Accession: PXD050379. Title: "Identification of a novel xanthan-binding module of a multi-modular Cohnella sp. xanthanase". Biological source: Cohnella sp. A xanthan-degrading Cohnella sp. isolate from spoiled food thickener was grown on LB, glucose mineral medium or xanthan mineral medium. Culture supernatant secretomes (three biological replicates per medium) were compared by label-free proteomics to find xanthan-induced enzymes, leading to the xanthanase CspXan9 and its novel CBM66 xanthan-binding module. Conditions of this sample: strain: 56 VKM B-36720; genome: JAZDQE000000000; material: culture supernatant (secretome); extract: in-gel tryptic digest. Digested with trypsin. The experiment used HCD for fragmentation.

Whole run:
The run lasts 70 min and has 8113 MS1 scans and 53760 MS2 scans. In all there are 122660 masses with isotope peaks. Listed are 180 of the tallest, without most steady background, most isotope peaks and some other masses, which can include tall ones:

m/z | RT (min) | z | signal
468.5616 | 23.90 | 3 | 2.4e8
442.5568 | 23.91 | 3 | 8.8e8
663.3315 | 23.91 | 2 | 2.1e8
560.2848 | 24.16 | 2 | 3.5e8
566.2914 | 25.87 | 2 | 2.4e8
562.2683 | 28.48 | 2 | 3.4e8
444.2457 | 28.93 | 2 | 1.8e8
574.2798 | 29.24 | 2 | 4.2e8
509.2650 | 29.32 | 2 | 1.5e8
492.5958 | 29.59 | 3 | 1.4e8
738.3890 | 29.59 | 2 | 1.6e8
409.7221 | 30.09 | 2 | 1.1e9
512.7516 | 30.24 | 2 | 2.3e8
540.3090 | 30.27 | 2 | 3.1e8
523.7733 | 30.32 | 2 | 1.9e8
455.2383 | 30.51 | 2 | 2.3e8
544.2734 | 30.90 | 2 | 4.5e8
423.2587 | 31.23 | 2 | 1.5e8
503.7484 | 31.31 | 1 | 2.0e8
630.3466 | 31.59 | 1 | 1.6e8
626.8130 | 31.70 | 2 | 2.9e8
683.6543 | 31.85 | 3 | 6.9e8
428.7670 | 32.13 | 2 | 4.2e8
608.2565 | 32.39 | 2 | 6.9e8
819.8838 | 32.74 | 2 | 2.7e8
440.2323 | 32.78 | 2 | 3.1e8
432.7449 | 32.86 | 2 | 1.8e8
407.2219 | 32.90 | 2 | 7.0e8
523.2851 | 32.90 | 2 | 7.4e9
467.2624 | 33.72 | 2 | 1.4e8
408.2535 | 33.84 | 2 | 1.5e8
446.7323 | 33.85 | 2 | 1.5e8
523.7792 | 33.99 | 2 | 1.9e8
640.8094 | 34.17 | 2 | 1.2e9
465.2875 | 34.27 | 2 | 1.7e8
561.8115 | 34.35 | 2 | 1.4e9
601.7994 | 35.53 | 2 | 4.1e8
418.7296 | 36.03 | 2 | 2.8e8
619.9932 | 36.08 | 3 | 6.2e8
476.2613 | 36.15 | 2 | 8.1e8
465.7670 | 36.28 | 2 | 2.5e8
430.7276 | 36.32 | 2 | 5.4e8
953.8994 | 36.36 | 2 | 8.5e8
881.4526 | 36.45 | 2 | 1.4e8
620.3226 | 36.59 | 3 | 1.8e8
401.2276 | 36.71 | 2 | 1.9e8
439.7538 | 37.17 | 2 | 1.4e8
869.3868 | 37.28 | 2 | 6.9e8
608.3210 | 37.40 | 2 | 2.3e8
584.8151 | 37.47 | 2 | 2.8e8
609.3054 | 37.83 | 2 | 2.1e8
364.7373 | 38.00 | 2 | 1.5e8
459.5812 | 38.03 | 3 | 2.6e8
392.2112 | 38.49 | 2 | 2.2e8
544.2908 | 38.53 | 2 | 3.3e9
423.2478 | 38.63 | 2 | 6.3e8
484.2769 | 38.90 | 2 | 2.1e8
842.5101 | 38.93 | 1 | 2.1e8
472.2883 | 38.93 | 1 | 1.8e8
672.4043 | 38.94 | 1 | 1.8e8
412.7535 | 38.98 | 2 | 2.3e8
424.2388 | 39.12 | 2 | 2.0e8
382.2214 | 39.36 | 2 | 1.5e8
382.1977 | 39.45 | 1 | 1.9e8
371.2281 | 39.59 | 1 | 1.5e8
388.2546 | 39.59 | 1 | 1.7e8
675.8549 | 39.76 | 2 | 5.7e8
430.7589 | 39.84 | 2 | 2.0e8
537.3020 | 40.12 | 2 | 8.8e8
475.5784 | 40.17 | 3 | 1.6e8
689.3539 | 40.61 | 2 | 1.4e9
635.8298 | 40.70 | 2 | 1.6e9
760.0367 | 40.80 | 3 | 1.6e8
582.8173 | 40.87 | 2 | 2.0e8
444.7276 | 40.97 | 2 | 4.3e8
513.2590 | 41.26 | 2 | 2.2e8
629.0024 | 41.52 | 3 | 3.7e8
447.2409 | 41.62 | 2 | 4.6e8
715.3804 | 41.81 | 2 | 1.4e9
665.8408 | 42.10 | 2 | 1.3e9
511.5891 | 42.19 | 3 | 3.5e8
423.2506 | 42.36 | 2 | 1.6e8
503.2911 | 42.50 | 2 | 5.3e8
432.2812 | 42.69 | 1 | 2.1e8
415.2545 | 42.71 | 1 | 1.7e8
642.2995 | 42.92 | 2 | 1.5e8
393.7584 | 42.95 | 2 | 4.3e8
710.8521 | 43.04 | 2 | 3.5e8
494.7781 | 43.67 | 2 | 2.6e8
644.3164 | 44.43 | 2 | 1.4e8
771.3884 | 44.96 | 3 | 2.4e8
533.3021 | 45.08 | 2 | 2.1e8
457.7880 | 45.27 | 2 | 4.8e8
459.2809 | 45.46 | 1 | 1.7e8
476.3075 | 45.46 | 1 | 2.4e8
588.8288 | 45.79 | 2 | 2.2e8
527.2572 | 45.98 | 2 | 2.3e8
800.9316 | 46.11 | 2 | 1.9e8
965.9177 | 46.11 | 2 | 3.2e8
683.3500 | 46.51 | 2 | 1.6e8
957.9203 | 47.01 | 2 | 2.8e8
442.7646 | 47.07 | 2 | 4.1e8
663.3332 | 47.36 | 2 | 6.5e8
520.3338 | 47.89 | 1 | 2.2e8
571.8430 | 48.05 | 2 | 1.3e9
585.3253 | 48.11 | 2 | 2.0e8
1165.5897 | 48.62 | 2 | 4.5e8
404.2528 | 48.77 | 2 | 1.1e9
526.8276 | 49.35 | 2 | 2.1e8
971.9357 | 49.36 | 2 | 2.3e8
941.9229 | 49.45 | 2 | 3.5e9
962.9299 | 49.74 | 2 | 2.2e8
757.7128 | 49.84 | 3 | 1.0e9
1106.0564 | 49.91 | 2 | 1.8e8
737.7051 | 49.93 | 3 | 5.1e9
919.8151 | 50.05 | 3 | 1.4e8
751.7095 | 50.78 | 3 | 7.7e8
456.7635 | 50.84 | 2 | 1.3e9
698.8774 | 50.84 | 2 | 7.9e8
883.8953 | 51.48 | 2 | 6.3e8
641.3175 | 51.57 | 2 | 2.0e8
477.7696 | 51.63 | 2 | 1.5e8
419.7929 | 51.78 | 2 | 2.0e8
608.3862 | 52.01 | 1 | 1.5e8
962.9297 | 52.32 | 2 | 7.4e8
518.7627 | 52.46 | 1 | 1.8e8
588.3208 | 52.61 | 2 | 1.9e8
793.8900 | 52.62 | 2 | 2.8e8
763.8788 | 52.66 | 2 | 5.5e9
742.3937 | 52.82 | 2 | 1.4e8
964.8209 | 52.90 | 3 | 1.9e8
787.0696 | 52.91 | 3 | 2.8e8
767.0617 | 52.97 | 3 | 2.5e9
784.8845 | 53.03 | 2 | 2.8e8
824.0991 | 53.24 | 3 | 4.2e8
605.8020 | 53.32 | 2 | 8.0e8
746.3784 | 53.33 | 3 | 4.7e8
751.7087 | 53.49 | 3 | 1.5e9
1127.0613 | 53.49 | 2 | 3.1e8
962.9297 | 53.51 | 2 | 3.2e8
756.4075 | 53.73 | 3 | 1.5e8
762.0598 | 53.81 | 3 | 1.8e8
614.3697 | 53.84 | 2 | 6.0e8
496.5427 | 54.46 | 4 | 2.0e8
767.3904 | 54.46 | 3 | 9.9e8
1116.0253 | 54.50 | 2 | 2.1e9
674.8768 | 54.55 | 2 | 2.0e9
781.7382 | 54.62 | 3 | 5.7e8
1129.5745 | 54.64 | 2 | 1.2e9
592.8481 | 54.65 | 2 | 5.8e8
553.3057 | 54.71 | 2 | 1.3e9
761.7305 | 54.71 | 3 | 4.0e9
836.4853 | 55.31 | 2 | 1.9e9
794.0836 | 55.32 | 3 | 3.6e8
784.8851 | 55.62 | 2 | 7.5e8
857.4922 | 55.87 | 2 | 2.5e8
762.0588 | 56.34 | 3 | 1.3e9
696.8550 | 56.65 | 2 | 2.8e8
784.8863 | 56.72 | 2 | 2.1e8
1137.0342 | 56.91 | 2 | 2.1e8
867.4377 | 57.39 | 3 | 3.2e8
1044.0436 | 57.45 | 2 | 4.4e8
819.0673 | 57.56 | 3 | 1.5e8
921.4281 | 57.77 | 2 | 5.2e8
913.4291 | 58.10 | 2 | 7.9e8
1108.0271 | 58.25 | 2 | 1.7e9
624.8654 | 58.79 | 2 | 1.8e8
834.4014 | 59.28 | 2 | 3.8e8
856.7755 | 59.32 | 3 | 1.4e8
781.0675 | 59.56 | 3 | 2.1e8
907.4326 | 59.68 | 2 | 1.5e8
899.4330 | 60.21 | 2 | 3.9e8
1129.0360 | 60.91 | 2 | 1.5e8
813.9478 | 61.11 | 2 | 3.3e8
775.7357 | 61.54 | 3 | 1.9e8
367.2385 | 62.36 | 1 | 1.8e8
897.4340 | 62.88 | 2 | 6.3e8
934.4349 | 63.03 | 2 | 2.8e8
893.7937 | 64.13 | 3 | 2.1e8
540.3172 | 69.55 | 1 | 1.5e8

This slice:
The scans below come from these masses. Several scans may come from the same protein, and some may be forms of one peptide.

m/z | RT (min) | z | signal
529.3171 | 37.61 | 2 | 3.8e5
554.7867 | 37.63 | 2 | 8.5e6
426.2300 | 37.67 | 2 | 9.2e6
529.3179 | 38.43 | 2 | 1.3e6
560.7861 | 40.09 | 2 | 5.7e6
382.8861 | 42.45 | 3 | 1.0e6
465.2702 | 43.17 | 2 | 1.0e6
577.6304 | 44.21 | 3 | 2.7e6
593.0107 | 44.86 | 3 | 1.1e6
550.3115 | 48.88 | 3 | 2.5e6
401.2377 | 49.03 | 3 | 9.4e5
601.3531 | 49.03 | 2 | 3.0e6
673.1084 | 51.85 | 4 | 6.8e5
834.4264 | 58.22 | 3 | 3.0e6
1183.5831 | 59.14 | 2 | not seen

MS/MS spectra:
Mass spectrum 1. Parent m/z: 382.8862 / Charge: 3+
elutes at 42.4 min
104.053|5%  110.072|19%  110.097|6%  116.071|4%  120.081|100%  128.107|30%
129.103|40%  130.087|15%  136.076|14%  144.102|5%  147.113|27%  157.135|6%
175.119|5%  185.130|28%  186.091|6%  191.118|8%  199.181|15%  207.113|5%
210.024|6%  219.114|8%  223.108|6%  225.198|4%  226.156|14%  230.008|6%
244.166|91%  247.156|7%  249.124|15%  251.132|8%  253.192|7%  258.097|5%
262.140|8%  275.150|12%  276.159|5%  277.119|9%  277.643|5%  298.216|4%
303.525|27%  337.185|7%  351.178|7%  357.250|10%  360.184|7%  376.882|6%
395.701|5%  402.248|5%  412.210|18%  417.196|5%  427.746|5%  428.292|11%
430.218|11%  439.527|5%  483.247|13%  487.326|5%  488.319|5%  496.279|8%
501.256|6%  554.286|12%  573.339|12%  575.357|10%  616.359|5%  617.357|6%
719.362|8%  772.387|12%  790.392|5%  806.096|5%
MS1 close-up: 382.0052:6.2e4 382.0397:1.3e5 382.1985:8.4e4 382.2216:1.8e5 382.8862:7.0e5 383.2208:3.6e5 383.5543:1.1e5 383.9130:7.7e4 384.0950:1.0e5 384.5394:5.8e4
Likeliest peptide: (+42.01)-LHHAAFALPK
Confidence in the match: likely
Source protein: Polyamine aminopropyltransferase (speE, A0ABT6TPU5, Cohnella hashimotonis), if the peptide is right
Peaks accounted for:
110.072 → H immonium
120.081 → F immonium
128.107 → a1
129.103 → y1-H2O
130.087 → y1-NH3
147.113 → y1
157.135 → AL-CO internal
185.130 → AL internal
191.118 → AF-CO internal
219.114 → AF internal
226.156 → y2-H2O
244.166 → y2
251.132 → b4²⁺
275.150 → b2-H2O
277.643 → b5-H2O²⁺
351.178 → b6-H2O²⁺
357.250 → y3
360.184 → b6²⁺
376.882 → prec-H2O³⁺
395.701 → b7²⁺
412.210 → b3-H2O
417.196 → HHAA internal
427.746 → y8²⁺
428.292 → y4
430.218 → b3
483.247 → b4-H2O
496.279 → y9²⁺
501.256 → b4
554.286 → b5-H2O
575.357 → y5
719.362 → b6
772.387 → b7-H2O
790.392 → b7

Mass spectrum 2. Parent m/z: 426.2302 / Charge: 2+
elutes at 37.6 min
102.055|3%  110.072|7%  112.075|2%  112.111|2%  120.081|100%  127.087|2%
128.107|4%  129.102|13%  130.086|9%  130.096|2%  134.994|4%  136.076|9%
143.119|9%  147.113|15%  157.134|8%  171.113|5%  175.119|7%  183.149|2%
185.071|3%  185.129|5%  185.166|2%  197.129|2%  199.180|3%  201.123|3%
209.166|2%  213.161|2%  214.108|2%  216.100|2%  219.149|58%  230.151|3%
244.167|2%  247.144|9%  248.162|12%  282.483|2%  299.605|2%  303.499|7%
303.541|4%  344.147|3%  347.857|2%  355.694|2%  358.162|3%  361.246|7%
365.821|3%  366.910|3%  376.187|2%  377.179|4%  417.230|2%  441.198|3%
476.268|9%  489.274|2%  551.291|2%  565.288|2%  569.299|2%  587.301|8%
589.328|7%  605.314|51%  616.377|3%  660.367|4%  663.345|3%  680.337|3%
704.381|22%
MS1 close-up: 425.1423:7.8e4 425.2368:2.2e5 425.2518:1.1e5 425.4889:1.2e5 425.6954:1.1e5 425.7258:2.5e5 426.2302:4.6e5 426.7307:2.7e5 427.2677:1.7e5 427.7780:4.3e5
Likeliest peptide: FVEDLTK
Confidence in the match: confident
Source protein: Polyamine aminopropyltransferase (speE, A0ABT6TPU5, Cohnella hashimotonis)
Peaks accounted for:
102.055 → E immonium
120.081 → F immonium
129.102 → y1-H2O
130.086 → y1-NH3
147.113 → y1
219.149 → a2
230.151 → y2-H2O
247.144 → b2
248.162 → y2
344.147 → VED internal
358.162 → EDL internal
361.246 → y3
376.187 → b3
417.230 → prec-H2O²⁺
476.268 → y4
587.301 → y5-H2O
605.314 → y5
704.381 → y6

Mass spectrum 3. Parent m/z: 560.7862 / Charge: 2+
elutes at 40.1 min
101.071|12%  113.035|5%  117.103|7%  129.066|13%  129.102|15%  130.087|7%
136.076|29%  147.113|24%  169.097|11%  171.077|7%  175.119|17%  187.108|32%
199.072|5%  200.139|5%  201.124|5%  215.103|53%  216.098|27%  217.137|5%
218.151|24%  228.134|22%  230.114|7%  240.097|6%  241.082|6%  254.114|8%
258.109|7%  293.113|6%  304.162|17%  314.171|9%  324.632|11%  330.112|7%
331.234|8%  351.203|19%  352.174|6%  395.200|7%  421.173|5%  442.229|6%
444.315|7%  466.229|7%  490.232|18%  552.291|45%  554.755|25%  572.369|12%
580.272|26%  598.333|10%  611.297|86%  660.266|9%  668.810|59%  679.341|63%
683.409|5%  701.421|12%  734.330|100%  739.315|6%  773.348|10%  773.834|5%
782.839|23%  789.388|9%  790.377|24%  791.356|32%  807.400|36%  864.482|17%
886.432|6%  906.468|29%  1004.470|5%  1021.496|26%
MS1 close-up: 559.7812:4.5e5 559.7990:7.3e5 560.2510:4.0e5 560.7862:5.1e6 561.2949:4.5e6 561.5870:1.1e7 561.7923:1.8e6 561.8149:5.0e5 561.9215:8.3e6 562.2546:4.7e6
Likeliest peptide: VDVQVNDGFK
Confidence in the match: confident
Source protein: Polyamine aminopropyltransferase (speE, A0ABT6TPU5, Cohnella hashimotonis)
Peaks accounted for:
101.071 → Q immonium
129.102 → y1-H2O
130.087 → y1-NH3
147.113 → y1
187.108 → a2
215.103 → b2
314.171 → b3
351.203 → y3
395.200 → y7-H2O²⁺
442.229 → b4
466.229 → y4
580.272 → y5
679.341 → y6
789.388 → y7-H2O
790.377 → y7-NH3
807.400 → y7
906.468 → y8
1004.470 → y9-NH3
1021.496 → y9

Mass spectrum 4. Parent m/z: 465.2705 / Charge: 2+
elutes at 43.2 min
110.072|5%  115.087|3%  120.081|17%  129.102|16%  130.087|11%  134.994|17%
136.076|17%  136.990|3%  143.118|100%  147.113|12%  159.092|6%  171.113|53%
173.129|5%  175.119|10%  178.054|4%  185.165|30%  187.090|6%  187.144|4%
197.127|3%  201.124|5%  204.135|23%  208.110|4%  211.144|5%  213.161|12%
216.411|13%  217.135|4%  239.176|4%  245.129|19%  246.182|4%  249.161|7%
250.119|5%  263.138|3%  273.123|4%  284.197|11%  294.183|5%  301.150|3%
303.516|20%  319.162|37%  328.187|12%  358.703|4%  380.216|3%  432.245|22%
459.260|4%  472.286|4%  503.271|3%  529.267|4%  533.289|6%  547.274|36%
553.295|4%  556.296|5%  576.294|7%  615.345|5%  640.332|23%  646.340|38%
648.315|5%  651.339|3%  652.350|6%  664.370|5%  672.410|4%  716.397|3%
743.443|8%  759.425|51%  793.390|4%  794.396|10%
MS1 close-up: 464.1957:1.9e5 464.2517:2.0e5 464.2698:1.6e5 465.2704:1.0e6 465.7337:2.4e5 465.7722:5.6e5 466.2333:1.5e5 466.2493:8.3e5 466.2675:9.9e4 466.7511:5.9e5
Likeliest peptide: AVLVDIDGK
Confidence in the match: confident
Source protein: Polyamine aminopropyltransferase (speE, A0ABT6TPU5, Cohnella hashimotonis)
Peaks accounted for:
129.102 → y1-H2O
130.087 → y1-NH3
143.118 → a2
147.113 → y1
171.113 → b2
185.165 → VL-CO internal
204.135 → y2
213.161 → VL internal
284.197 → b3
301.150 → y3-H2O
319.162 → y3
328.187 → LVD internal
380.216 → y7²⁺
432.245 → y4
529.267 → y5-H2O
547.274 → y5
646.340 → y6
759.425 → y7

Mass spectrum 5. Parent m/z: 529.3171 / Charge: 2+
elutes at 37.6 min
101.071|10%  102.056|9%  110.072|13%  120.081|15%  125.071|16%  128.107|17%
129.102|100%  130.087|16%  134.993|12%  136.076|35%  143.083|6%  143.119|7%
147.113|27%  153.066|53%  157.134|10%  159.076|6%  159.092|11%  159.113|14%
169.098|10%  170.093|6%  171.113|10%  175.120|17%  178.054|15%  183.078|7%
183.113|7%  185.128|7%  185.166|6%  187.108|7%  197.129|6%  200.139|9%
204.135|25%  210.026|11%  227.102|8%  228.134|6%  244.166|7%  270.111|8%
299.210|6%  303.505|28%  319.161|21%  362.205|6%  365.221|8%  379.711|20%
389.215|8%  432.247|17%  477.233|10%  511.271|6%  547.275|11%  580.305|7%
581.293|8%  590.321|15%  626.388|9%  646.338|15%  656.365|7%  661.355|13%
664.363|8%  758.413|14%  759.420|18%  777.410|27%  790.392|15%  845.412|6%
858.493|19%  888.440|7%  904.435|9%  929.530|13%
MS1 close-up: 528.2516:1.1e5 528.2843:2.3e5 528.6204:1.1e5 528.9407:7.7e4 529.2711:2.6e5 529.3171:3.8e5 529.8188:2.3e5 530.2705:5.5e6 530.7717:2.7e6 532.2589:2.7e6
Relative to scan 4, this peptide measures about 128.09 Da heavier. Shared peaks include scan 4's y1, y2, y3, y4, y5, y6 and y7. Moved by the same mass: scan 4's b2 to 299.210 (b3 here).
Likeliest peptide: KAVLVDIDGK
Confidence in the match: confident
Source protein: Polyamine aminopropyltransferase (speE, A0ABT6TPU5, Cohnella hashimotonis)
Peaks accounted for:
129.102 → y1-H2O
130.087 → y1-NH3
147.113 → y1
183.113 → b2-NH3
187.108 → y2-NH3
200.139 → b2
204.135 → y2
299.210 → b3
319.161 → y3
432.247 → y4
547.275 → y5
626.388 → b6
646.338 → y6
759.420 → y7
858.493 → y8
929.530 → y9

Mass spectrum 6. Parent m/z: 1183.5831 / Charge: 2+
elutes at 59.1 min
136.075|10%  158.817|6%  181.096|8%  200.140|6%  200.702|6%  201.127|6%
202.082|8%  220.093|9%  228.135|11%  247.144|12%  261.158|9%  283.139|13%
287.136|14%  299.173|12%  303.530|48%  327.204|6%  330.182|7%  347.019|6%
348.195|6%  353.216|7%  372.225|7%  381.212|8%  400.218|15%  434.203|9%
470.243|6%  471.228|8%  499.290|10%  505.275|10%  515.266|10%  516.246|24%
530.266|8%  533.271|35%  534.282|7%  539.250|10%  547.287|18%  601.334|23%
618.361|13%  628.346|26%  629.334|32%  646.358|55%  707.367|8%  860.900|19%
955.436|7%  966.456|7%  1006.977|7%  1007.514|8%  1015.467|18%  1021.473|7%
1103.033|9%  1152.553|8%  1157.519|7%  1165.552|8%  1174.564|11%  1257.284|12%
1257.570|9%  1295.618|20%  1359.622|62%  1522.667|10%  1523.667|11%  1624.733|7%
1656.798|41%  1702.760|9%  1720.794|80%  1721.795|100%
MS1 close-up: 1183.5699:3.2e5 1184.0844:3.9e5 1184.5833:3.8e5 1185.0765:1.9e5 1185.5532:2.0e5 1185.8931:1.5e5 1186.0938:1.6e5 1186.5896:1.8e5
Likeliest peptide: VFTANIPTYPSGLW(+31.99)TFTM(+15.99)GSK
Confidence in the match: unlikely
Source protein: Polyamine aminopropyltransferase (speE, A0ABT6TPU5, Cohnella hashimotonis), if the peptide is right
Peaks accounted for:
136.075 → Y immonium
200.140 → NI-CO internal
228.135 → NI internal
247.144 → b2
287.136 → TAN internal
299.173 → ANI internal
330.182 → b3-H2O
348.195 → b3
400.218 → TANI internal
434.203 → FTAN internal
505.275 → a5
515.266 → b5-H2O
516.246 → b5-NH3
533.271 → b5
539.250 → y5
618.361 → a6
628.346 → b6-H2O
629.334 → b6-NH3
646.358 → b6
860.900 → y15²⁺
1007.514 → b9
1157.519 → y10-H2O
1174.564 → prec-H2O²⁺
1359.622 → y12
1522.667 → y13
1523.667 → y13 isotope
1656.798 → y15-CH4SO
1702.760 → y15-H2O
1720.794 → y15
1721.795 → y15 isotope

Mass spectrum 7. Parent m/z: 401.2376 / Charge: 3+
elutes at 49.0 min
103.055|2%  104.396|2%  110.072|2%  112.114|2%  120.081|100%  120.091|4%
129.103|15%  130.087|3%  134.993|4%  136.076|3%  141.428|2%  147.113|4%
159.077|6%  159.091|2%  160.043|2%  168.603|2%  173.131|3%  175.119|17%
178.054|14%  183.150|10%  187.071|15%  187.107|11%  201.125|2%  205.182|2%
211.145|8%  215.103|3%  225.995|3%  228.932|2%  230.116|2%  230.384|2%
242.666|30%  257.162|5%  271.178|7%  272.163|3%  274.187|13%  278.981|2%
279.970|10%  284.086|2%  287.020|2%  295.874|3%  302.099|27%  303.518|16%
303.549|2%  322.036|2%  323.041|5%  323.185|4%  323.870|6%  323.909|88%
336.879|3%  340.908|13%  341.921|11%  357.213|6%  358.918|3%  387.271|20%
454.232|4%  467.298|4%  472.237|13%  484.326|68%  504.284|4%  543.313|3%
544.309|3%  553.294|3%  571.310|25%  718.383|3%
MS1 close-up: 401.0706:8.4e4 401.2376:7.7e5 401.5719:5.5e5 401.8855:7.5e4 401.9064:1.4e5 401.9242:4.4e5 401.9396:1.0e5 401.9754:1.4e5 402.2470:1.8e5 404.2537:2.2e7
Likeliest peptide: DVKEVFPIVR
Confidence in the match: confident
Source protein: Polyamine aminopropyltransferase (speE, A0ABT6TPU5, Cohnella hashimotonis)
Peaks accounted for:
120.081 → F immonium
175.119 → y1
183.150 → PI-CO internal
187.107 → a2
211.145 → PI internal
215.103 → b2
242.666 → y4²⁺
257.162 → y2-NH3
274.187 → y2
357.213 → VKE internal
387.271 → y3
454.232 → b4-H2O
467.298 → y4-NH3
472.237 → b4
484.326 → y4
504.284 → KEVF internal
543.313 → a5
553.294 → b5-H2O
571.310 → b5
718.383 → b6

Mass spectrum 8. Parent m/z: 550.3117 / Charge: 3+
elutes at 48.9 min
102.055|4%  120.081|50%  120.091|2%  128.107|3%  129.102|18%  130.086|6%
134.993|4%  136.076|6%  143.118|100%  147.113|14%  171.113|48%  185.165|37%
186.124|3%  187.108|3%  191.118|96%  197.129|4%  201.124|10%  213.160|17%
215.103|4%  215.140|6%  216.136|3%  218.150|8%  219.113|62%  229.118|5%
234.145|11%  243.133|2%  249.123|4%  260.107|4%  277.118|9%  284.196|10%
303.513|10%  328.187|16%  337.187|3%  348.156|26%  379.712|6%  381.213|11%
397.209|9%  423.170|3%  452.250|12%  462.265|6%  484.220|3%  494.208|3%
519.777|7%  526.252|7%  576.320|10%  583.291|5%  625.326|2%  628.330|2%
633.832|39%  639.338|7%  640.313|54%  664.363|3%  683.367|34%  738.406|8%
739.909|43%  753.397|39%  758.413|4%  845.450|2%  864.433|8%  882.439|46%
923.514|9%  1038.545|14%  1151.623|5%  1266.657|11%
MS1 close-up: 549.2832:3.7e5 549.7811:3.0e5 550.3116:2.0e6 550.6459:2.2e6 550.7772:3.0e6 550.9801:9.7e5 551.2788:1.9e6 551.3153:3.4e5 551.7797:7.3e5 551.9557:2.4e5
Relative to scan 4, this peptide measures about 719.39 Da heavier. Recurring here: that scan's b2, b3 and y1. Shifted by that mass, divided by the ion's charge: scan 4's y2 to 923.514 (y8 here), y3 to 1038.545 (y9 here), y4 to 1151.623 (y10 here), y5 to 1266.657 (y11 here), y7²⁺ to 739.909 (y13²⁺ here).
Likeliest peptide: AVLVDIDGKVIEYSK
Confidence in the match: confident
Source protein: Polyamine aminopropyltransferase (speE, A0ABT6TPU5, Cohnella hashimotonis)
Peaks accounted for:
102.055 → E immonium
129.102 → y1-H2O
130.086 → y1-NH3
136.076 → Y immonium
143.118 → a2
147.113 → y1
171.113 → b2
185.165 → VL-CO internal
186.124 → GK internal
187.108 → VD-CO internal
201.124 → DI-CO internal
213.160 → VL internal
215.103 → VD internal
215.140 → IE-CO internal
216.136 → y2-H2O
229.118 → DI internal
234.145 → y2
243.133 → IE internal
284.196 → b3
328.187 → LVD internal
397.209 → y3
462.265 → y8²⁺
519.777 → y9²⁺
526.252 → y4
576.320 → y10²⁺
633.832 → y11²⁺
639.338 → y5
683.367 → y12²⁺
738.406 → y6
739.909 → y13²⁺
923.514 → y8
1038.545 → y9
1151.623 → y10
1266.657 → y11
Probable second peptide in the scan: AFEIGMAYAK/2 at m/z 550.78, with y2 218.150, b2 219.113, b3 348.156, y3 381.213, y4 452.250, y5 583.291, y6 640.313, y7 753.397, y8 882.439

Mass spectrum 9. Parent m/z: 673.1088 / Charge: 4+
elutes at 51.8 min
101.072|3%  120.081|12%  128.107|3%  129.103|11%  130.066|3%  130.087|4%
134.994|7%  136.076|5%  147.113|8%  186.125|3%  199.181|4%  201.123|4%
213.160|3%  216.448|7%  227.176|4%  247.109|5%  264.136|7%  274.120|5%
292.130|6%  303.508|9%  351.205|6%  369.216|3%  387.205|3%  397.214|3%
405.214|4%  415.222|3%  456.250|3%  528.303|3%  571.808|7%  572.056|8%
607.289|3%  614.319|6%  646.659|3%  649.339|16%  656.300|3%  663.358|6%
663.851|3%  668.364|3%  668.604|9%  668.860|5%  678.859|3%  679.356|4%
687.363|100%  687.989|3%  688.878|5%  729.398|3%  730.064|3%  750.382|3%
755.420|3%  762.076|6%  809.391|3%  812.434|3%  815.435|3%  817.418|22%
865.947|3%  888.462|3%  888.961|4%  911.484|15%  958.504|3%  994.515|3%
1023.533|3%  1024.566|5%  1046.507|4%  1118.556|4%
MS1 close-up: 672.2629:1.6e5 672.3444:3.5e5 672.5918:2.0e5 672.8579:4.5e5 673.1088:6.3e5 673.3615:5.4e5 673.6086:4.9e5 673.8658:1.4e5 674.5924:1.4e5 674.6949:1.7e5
Likeliest peptide: QYLPSIAGKLEDPRVDVQVNDGFK isolated at M+1
Confidence in the match: probable
Source protein: Polyamine aminopropyltransferase (speE, A0ABT6TPU5, Cohnella hashimotonis)
Peaks accounted for:
101.072 → a1
120.081 → F immonium
129.103 → y1-H2O
130.087 → y1-NH3
136.076 → Y immonium
147.113 → y1
186.125 → GK internal
201.123 → SI internal
264.136 → a2
274.120 → b2-H2O
292.130 → b2
351.205 → y3
369.216 → PSIA internal
387.205 → b3-H2O
405.214 → b3
571.808 → y21⁴⁺
572.056 → y21⁴⁺ isotope
649.339 → b12-H2O²⁺
668.364 → prec-H2O⁴⁺
668.604 → prec-NH3⁴⁺
668.860 → prec-NH3⁴⁺ isotope
678.859 → y12-NH3²⁺
679.356 → y12-NH3²⁺ isotope
687.363 → y12²⁺
755.420 → b7-H2O
762.076 → y21³⁺
809.391 → y14²⁺
812.434 → b8-H2O
865.947 → y15²⁺
888.462 → y8-H2O
958.504 → y17²⁺

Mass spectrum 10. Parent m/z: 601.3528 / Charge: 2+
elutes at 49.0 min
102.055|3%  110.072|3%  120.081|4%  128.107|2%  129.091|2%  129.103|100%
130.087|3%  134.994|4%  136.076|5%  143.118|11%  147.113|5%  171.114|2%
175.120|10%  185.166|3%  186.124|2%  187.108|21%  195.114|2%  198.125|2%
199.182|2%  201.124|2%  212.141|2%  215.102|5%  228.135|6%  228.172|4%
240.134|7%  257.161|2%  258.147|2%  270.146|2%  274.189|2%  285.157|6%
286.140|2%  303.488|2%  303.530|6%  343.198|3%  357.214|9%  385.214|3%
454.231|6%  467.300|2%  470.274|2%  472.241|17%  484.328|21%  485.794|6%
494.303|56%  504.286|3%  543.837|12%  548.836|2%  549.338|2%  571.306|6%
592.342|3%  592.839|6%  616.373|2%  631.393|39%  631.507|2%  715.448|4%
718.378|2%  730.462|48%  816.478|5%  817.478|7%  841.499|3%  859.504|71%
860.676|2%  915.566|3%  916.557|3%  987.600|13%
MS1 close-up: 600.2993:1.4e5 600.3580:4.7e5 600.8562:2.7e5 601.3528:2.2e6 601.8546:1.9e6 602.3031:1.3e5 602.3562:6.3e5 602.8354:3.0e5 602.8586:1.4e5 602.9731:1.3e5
The same neutral mass as scan 7, in a different charge state and at about the same time. Shared peaks include scan 7's b2, b4, b5, b6, y1, y2 and y4.
Likeliest peptide: DVKEVFPIVR
Confidence in the match: confident
Source protein: Polyamine aminopropyltransferase (speE, A0ABT6TPU5, Cohnella hashimotonis)
Peaks accounted for:
102.055 → E immonium
120.081 → F immonium
175.120 → y1
187.108 → a2
215.102 → b2
228.172 → VK internal
240.134 → KE-H2O internal
257.161 → y2-NH3
258.147 → KE internal
274.189 → y2
343.198 → b3
357.214 → VKE internal
454.231 → b4-H2O
467.300 → y4-NH3
472.241 → b4
484.328 → y4
485.794 → y8-NH3²⁺
494.303 → y8²⁺
504.286 → KEVF internal
543.837 → y9²⁺
571.306 → b5
592.342 → prec-H2O²⁺
592.839 → prec-NH3²⁺
631.393 → y5
718.378 → b6
730.462 → y6
841.499 → y7-H2O
859.504 → y7
987.600 → y8

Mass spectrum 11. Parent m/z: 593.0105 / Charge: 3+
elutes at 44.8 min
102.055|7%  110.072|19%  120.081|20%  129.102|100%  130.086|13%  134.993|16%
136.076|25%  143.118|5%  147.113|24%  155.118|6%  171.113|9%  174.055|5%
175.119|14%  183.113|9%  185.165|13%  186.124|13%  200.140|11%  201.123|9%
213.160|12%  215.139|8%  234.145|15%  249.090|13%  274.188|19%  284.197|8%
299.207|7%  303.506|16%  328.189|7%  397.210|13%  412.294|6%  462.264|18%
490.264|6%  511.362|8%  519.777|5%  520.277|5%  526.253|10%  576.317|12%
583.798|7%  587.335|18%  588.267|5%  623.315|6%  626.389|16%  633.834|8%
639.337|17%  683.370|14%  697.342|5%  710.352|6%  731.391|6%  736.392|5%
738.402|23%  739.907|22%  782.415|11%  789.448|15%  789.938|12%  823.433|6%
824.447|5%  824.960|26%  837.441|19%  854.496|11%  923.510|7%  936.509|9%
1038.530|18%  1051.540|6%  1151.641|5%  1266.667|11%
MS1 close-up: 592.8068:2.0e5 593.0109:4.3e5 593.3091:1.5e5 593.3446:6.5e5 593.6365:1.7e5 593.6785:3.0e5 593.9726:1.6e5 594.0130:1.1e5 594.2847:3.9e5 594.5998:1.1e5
Relative to scan 8, this peptide measures about 128.10 Da heavier. The peaks in common include scan 8's y9, y9²⁺, y10, y10²⁺, y11, y11²⁺, y12²⁺ and y13²⁺. Moved by the same mass: that scan's b2 to 299.207 (b3 here), b3 to 412.294 (b4 here).
Likeliest peptide: KAVLVDIDGKVIEYSK
Confidence in the match: confident
Source protein: Polyamine aminopropyltransferase (speE, A0ABT6TPU5, Cohnella hashimotonis)
Peaks accounted for:
102.055 → E immonium
129.102 → y1-H2O
130.086 → y1-NH3
136.076 → Y immonium
143.118 → AV-CO internal
147.113 → y1
171.113 → AV internal
183.113 → b2-NH3
185.165 → VL-CO internal
186.124 → GK internal
200.140 → b2
213.160 → VL internal
234.145 → y2
284.197 → AVL internal
299.207 → b3
328.189 → LVD internal
397.210 → y3
412.294 → b4
462.264 → y8²⁺
511.362 → b5
519.777 → y9²⁺
520.277 → y9²⁺ isotope
526.253 → y4
576.317 → y10²⁺
587.335 → prec-NH3³⁺
626.389 → b6
633.834 → y11²⁺
639.337 → y5
683.370 → y12²⁺
731.391 → y13-NH3²⁺
738.402 → y6
739.907 → y13²⁺
789.448 → y14²⁺
824.960 → y15²⁺
854.496 → b8
923.510 → y8
1038.530 → y9
1151.641 → y10
1266.667 → y11

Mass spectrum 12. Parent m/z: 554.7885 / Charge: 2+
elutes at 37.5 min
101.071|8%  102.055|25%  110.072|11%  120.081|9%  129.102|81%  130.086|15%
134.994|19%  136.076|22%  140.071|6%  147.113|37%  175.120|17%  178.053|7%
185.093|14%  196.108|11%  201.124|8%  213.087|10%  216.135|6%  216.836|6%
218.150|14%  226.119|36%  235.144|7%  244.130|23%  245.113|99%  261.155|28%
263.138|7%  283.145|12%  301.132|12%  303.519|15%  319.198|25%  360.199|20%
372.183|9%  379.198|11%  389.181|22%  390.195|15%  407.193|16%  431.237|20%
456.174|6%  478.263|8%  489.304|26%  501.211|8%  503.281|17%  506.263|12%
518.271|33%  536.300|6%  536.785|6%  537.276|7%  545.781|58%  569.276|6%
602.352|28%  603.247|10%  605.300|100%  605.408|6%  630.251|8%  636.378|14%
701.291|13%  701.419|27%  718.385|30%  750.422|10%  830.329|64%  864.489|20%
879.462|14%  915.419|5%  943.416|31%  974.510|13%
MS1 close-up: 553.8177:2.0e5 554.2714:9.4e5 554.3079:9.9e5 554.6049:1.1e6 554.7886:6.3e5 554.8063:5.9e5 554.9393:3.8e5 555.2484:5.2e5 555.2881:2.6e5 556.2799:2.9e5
Likeliest peptide: QTENFGITAK
Confidence in the match: confident
Source protein: Polyamine aminopropyltransferase (speE, A0ABT6TPU5, Cohnella hashimotonis)
Peaks accounted for:
101.071 → a1
102.055 → E immonium
120.081 → F immonium
129.102 → y1-H2O
130.086 → y1-NH3
147.113 → y1
201.124 → y2-NH3
213.087 → b2-NH3
218.150 → y2
319.198 → y3
456.174 → b4-NH3
489.304 → y5
545.781 → prec-H2O²⁺
603.247 → b5-NH3
636.378 → y6
750.422 → y7
879.462 → y8
Probable second peptide in the scan: YHAEEAEIISSAGQR/3 at m/z 554.27, with y1 175.120, b2 301.132, y3 360.199, y4 431.237, b4 501.211, y5 518.271, y6 605.300, b5 630.251, b6 701.291, y7 718.385, b7 830.329, b8 943.416

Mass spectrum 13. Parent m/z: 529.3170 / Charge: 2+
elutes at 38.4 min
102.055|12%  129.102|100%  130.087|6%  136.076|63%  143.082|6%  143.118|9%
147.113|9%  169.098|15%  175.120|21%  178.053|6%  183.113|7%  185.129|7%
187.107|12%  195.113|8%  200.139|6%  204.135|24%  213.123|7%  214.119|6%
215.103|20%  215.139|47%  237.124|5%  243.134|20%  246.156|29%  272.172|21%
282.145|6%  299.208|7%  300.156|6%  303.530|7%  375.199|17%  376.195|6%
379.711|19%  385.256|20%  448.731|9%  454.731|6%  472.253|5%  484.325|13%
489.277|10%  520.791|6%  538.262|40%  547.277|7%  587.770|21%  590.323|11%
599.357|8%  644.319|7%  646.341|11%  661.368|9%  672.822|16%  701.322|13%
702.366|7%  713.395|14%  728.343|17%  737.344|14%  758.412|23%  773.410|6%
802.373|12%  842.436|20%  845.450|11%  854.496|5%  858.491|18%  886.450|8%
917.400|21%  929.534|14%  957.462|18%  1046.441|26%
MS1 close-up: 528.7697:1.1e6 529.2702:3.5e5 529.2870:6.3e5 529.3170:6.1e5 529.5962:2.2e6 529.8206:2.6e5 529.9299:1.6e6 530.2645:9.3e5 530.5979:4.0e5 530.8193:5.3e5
The same precursor as scan 5. The peaks in common include scan 5's b2, b3, y1, y2, y5, y6, y8 and y9.
Likeliest peptide: KAVLVDIDGK
Confidence in the match: probable
Source protein: Polyamine aminopropyltransferase (speE, A0ABT6TPU5, Cohnella hashimotonis)
Peaks accounted for:
129.102 → y1-H2O
130.087 → y1-NH3
147.113 → y1
183.113 → b2-NH3
187.107 → y2-NH3
200.139 → b2
204.135 → y2
299.208 → b3
547.277 → y5
646.341 → y6
854.496 → b8
858.491 → y8
929.534 → y9

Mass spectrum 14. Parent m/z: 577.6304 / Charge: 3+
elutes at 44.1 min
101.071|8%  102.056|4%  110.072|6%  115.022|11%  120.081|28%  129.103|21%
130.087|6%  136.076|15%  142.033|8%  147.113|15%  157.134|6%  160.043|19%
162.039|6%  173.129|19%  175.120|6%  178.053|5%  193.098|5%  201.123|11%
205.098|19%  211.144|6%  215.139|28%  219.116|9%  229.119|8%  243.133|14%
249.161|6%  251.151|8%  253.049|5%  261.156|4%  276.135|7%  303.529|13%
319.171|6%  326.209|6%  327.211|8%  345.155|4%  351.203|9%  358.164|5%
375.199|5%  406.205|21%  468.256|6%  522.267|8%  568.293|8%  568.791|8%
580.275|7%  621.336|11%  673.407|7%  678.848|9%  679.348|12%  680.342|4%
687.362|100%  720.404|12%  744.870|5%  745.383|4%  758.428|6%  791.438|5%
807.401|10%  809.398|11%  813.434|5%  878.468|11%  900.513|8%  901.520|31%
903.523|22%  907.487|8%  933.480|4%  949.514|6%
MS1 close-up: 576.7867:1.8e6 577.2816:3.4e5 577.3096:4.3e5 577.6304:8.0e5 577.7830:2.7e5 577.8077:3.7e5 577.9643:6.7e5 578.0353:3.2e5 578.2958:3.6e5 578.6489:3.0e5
Compared with scan 3, this peptide measures about 610.31 Da heavier. The peaks in common include that scan's y1, y3, y5, y6 and y7.
Likeliest peptide: LEDPRVDVQVNDGFK
Confidence in the match: confident
Source protein: Polyamine aminopropyltransferase (speE, A0ABT6TPU5, Cohnella hashimotonis)
Peaks accounted for:
101.071 → Q immonium
102.056 → E immonium
120.081 → F immonium
129.103 → y1-H2O
130.087 → y1-NH3
147.113 → y1
215.139 → a2
243.133 → b2
351.203 → y3
358.164 → b3
468.256 → DPRV internal
580.275 → y5
678.848 → y12-NH3²⁺
679.348 → y6
687.362 → y12²⁺
744.870 → y13²⁺
807.401 → y7
809.398 → y14²⁺

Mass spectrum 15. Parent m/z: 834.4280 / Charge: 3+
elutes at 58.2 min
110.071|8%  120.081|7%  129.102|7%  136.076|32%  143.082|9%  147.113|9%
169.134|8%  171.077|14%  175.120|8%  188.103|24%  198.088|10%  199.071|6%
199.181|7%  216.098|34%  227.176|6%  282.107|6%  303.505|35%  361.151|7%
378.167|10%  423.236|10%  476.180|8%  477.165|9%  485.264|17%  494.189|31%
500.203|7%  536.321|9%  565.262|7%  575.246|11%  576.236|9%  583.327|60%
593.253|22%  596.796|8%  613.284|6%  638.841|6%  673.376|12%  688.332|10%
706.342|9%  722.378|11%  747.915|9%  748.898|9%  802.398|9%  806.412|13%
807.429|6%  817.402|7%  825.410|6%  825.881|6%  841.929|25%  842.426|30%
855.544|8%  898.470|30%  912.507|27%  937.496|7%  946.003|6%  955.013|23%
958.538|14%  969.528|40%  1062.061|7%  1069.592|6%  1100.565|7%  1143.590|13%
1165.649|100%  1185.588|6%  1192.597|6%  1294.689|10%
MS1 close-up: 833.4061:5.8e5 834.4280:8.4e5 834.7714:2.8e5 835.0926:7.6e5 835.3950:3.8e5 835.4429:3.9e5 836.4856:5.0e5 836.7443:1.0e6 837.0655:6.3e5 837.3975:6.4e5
Likeliest peptide: NTYDVILADTTEPVGPAAHLFTR
Confidence in the match: confident
Source protein: Polyamine aminopropyltransferase (speE, A0ABT6TPU5, Cohnella hashimotonis)
Peaks accounted for:
110.071 → H immonium
120.081 → F immonium
136.076 → Y immonium
143.082 → AA internal
175.120 → y1
188.103 → a2
198.088 → b2-H2O
199.071 → b2-NH3
199.181 → IL-CO internal
216.098 → b2
227.176 → IL internal
361.151 → b3-H2O
378.167 → YDV internal
423.236 → y3
476.180 → b4-H2O
477.165 → b4-NH3
485.264 → y9²⁺
494.189 → b4
536.321 → y4
565.262 → a5
575.246 → b5-H2O
576.236 → b5-NH3
583.327 → y11²⁺
593.253 → b5
638.841 → y12-H2O²⁺
673.376 → y5
688.332 → b6-H2O
706.342 → b6
748.898 → y14²⁺
802.398 → b7-NH3
806.412 → y15²⁺
841.929 → y16²⁺
842.426 → y16²⁺ isotope
898.470 → y17²⁺
912.507 → y8
946.003 → y18-H2O²⁺
955.013 → y18²⁺
969.528 → y9
1062.061 → y20²⁺
1143.590 → y21²⁺
1165.649 → y11
1294.689 → y12

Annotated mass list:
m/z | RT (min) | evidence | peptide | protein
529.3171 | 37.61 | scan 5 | KAVLVDIDGK | speE
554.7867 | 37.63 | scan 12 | QTENFGITAK | speE
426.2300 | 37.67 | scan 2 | FVEDLTK | speE
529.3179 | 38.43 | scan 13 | KAVLVDIDGK | speE
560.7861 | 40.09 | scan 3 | VDVQVNDGFK | speE
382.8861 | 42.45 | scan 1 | (+42.01)-LHHAAFALPK (uncertain) | speE, if the peptide is right
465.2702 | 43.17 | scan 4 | AVLVDIDGK | speE
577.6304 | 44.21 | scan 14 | LEDPRVDVQVNDGFK | speE
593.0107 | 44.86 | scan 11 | KAVLVDIDGKVIEYSK | speE
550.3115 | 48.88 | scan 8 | AVLVDIDGKVIEYSK | speE
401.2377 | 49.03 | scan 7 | DVKEVFPIVR | speE
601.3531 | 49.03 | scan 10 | DVKEVFPIVR | speE
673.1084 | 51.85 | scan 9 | QYLPSIAGKLEDPRVDVQVNDGFK isolated at M+1 | speE
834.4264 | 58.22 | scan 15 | NTYDVILADTTEPVGPAAHLFTR | speE
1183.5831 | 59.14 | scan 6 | VFTANIPTYPSGLW(+31.99)TFTM(+15.99)GSK (only a guess) | speE, if the peptide is right

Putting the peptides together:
- Scans 2, 3, 4, 5, 7, 8, 9, 10, 11, 12, 13, 14 and 15: 11 peptides of Polyamine aminopropyltransferase (speE, A0ABT6TPU5, Cohnella hashimotonis). These scans cover residues 9-18, 101-140, 147-169, 205-214 and 269-275 of its 275 residues. Scans 1 and 6 may belong here too.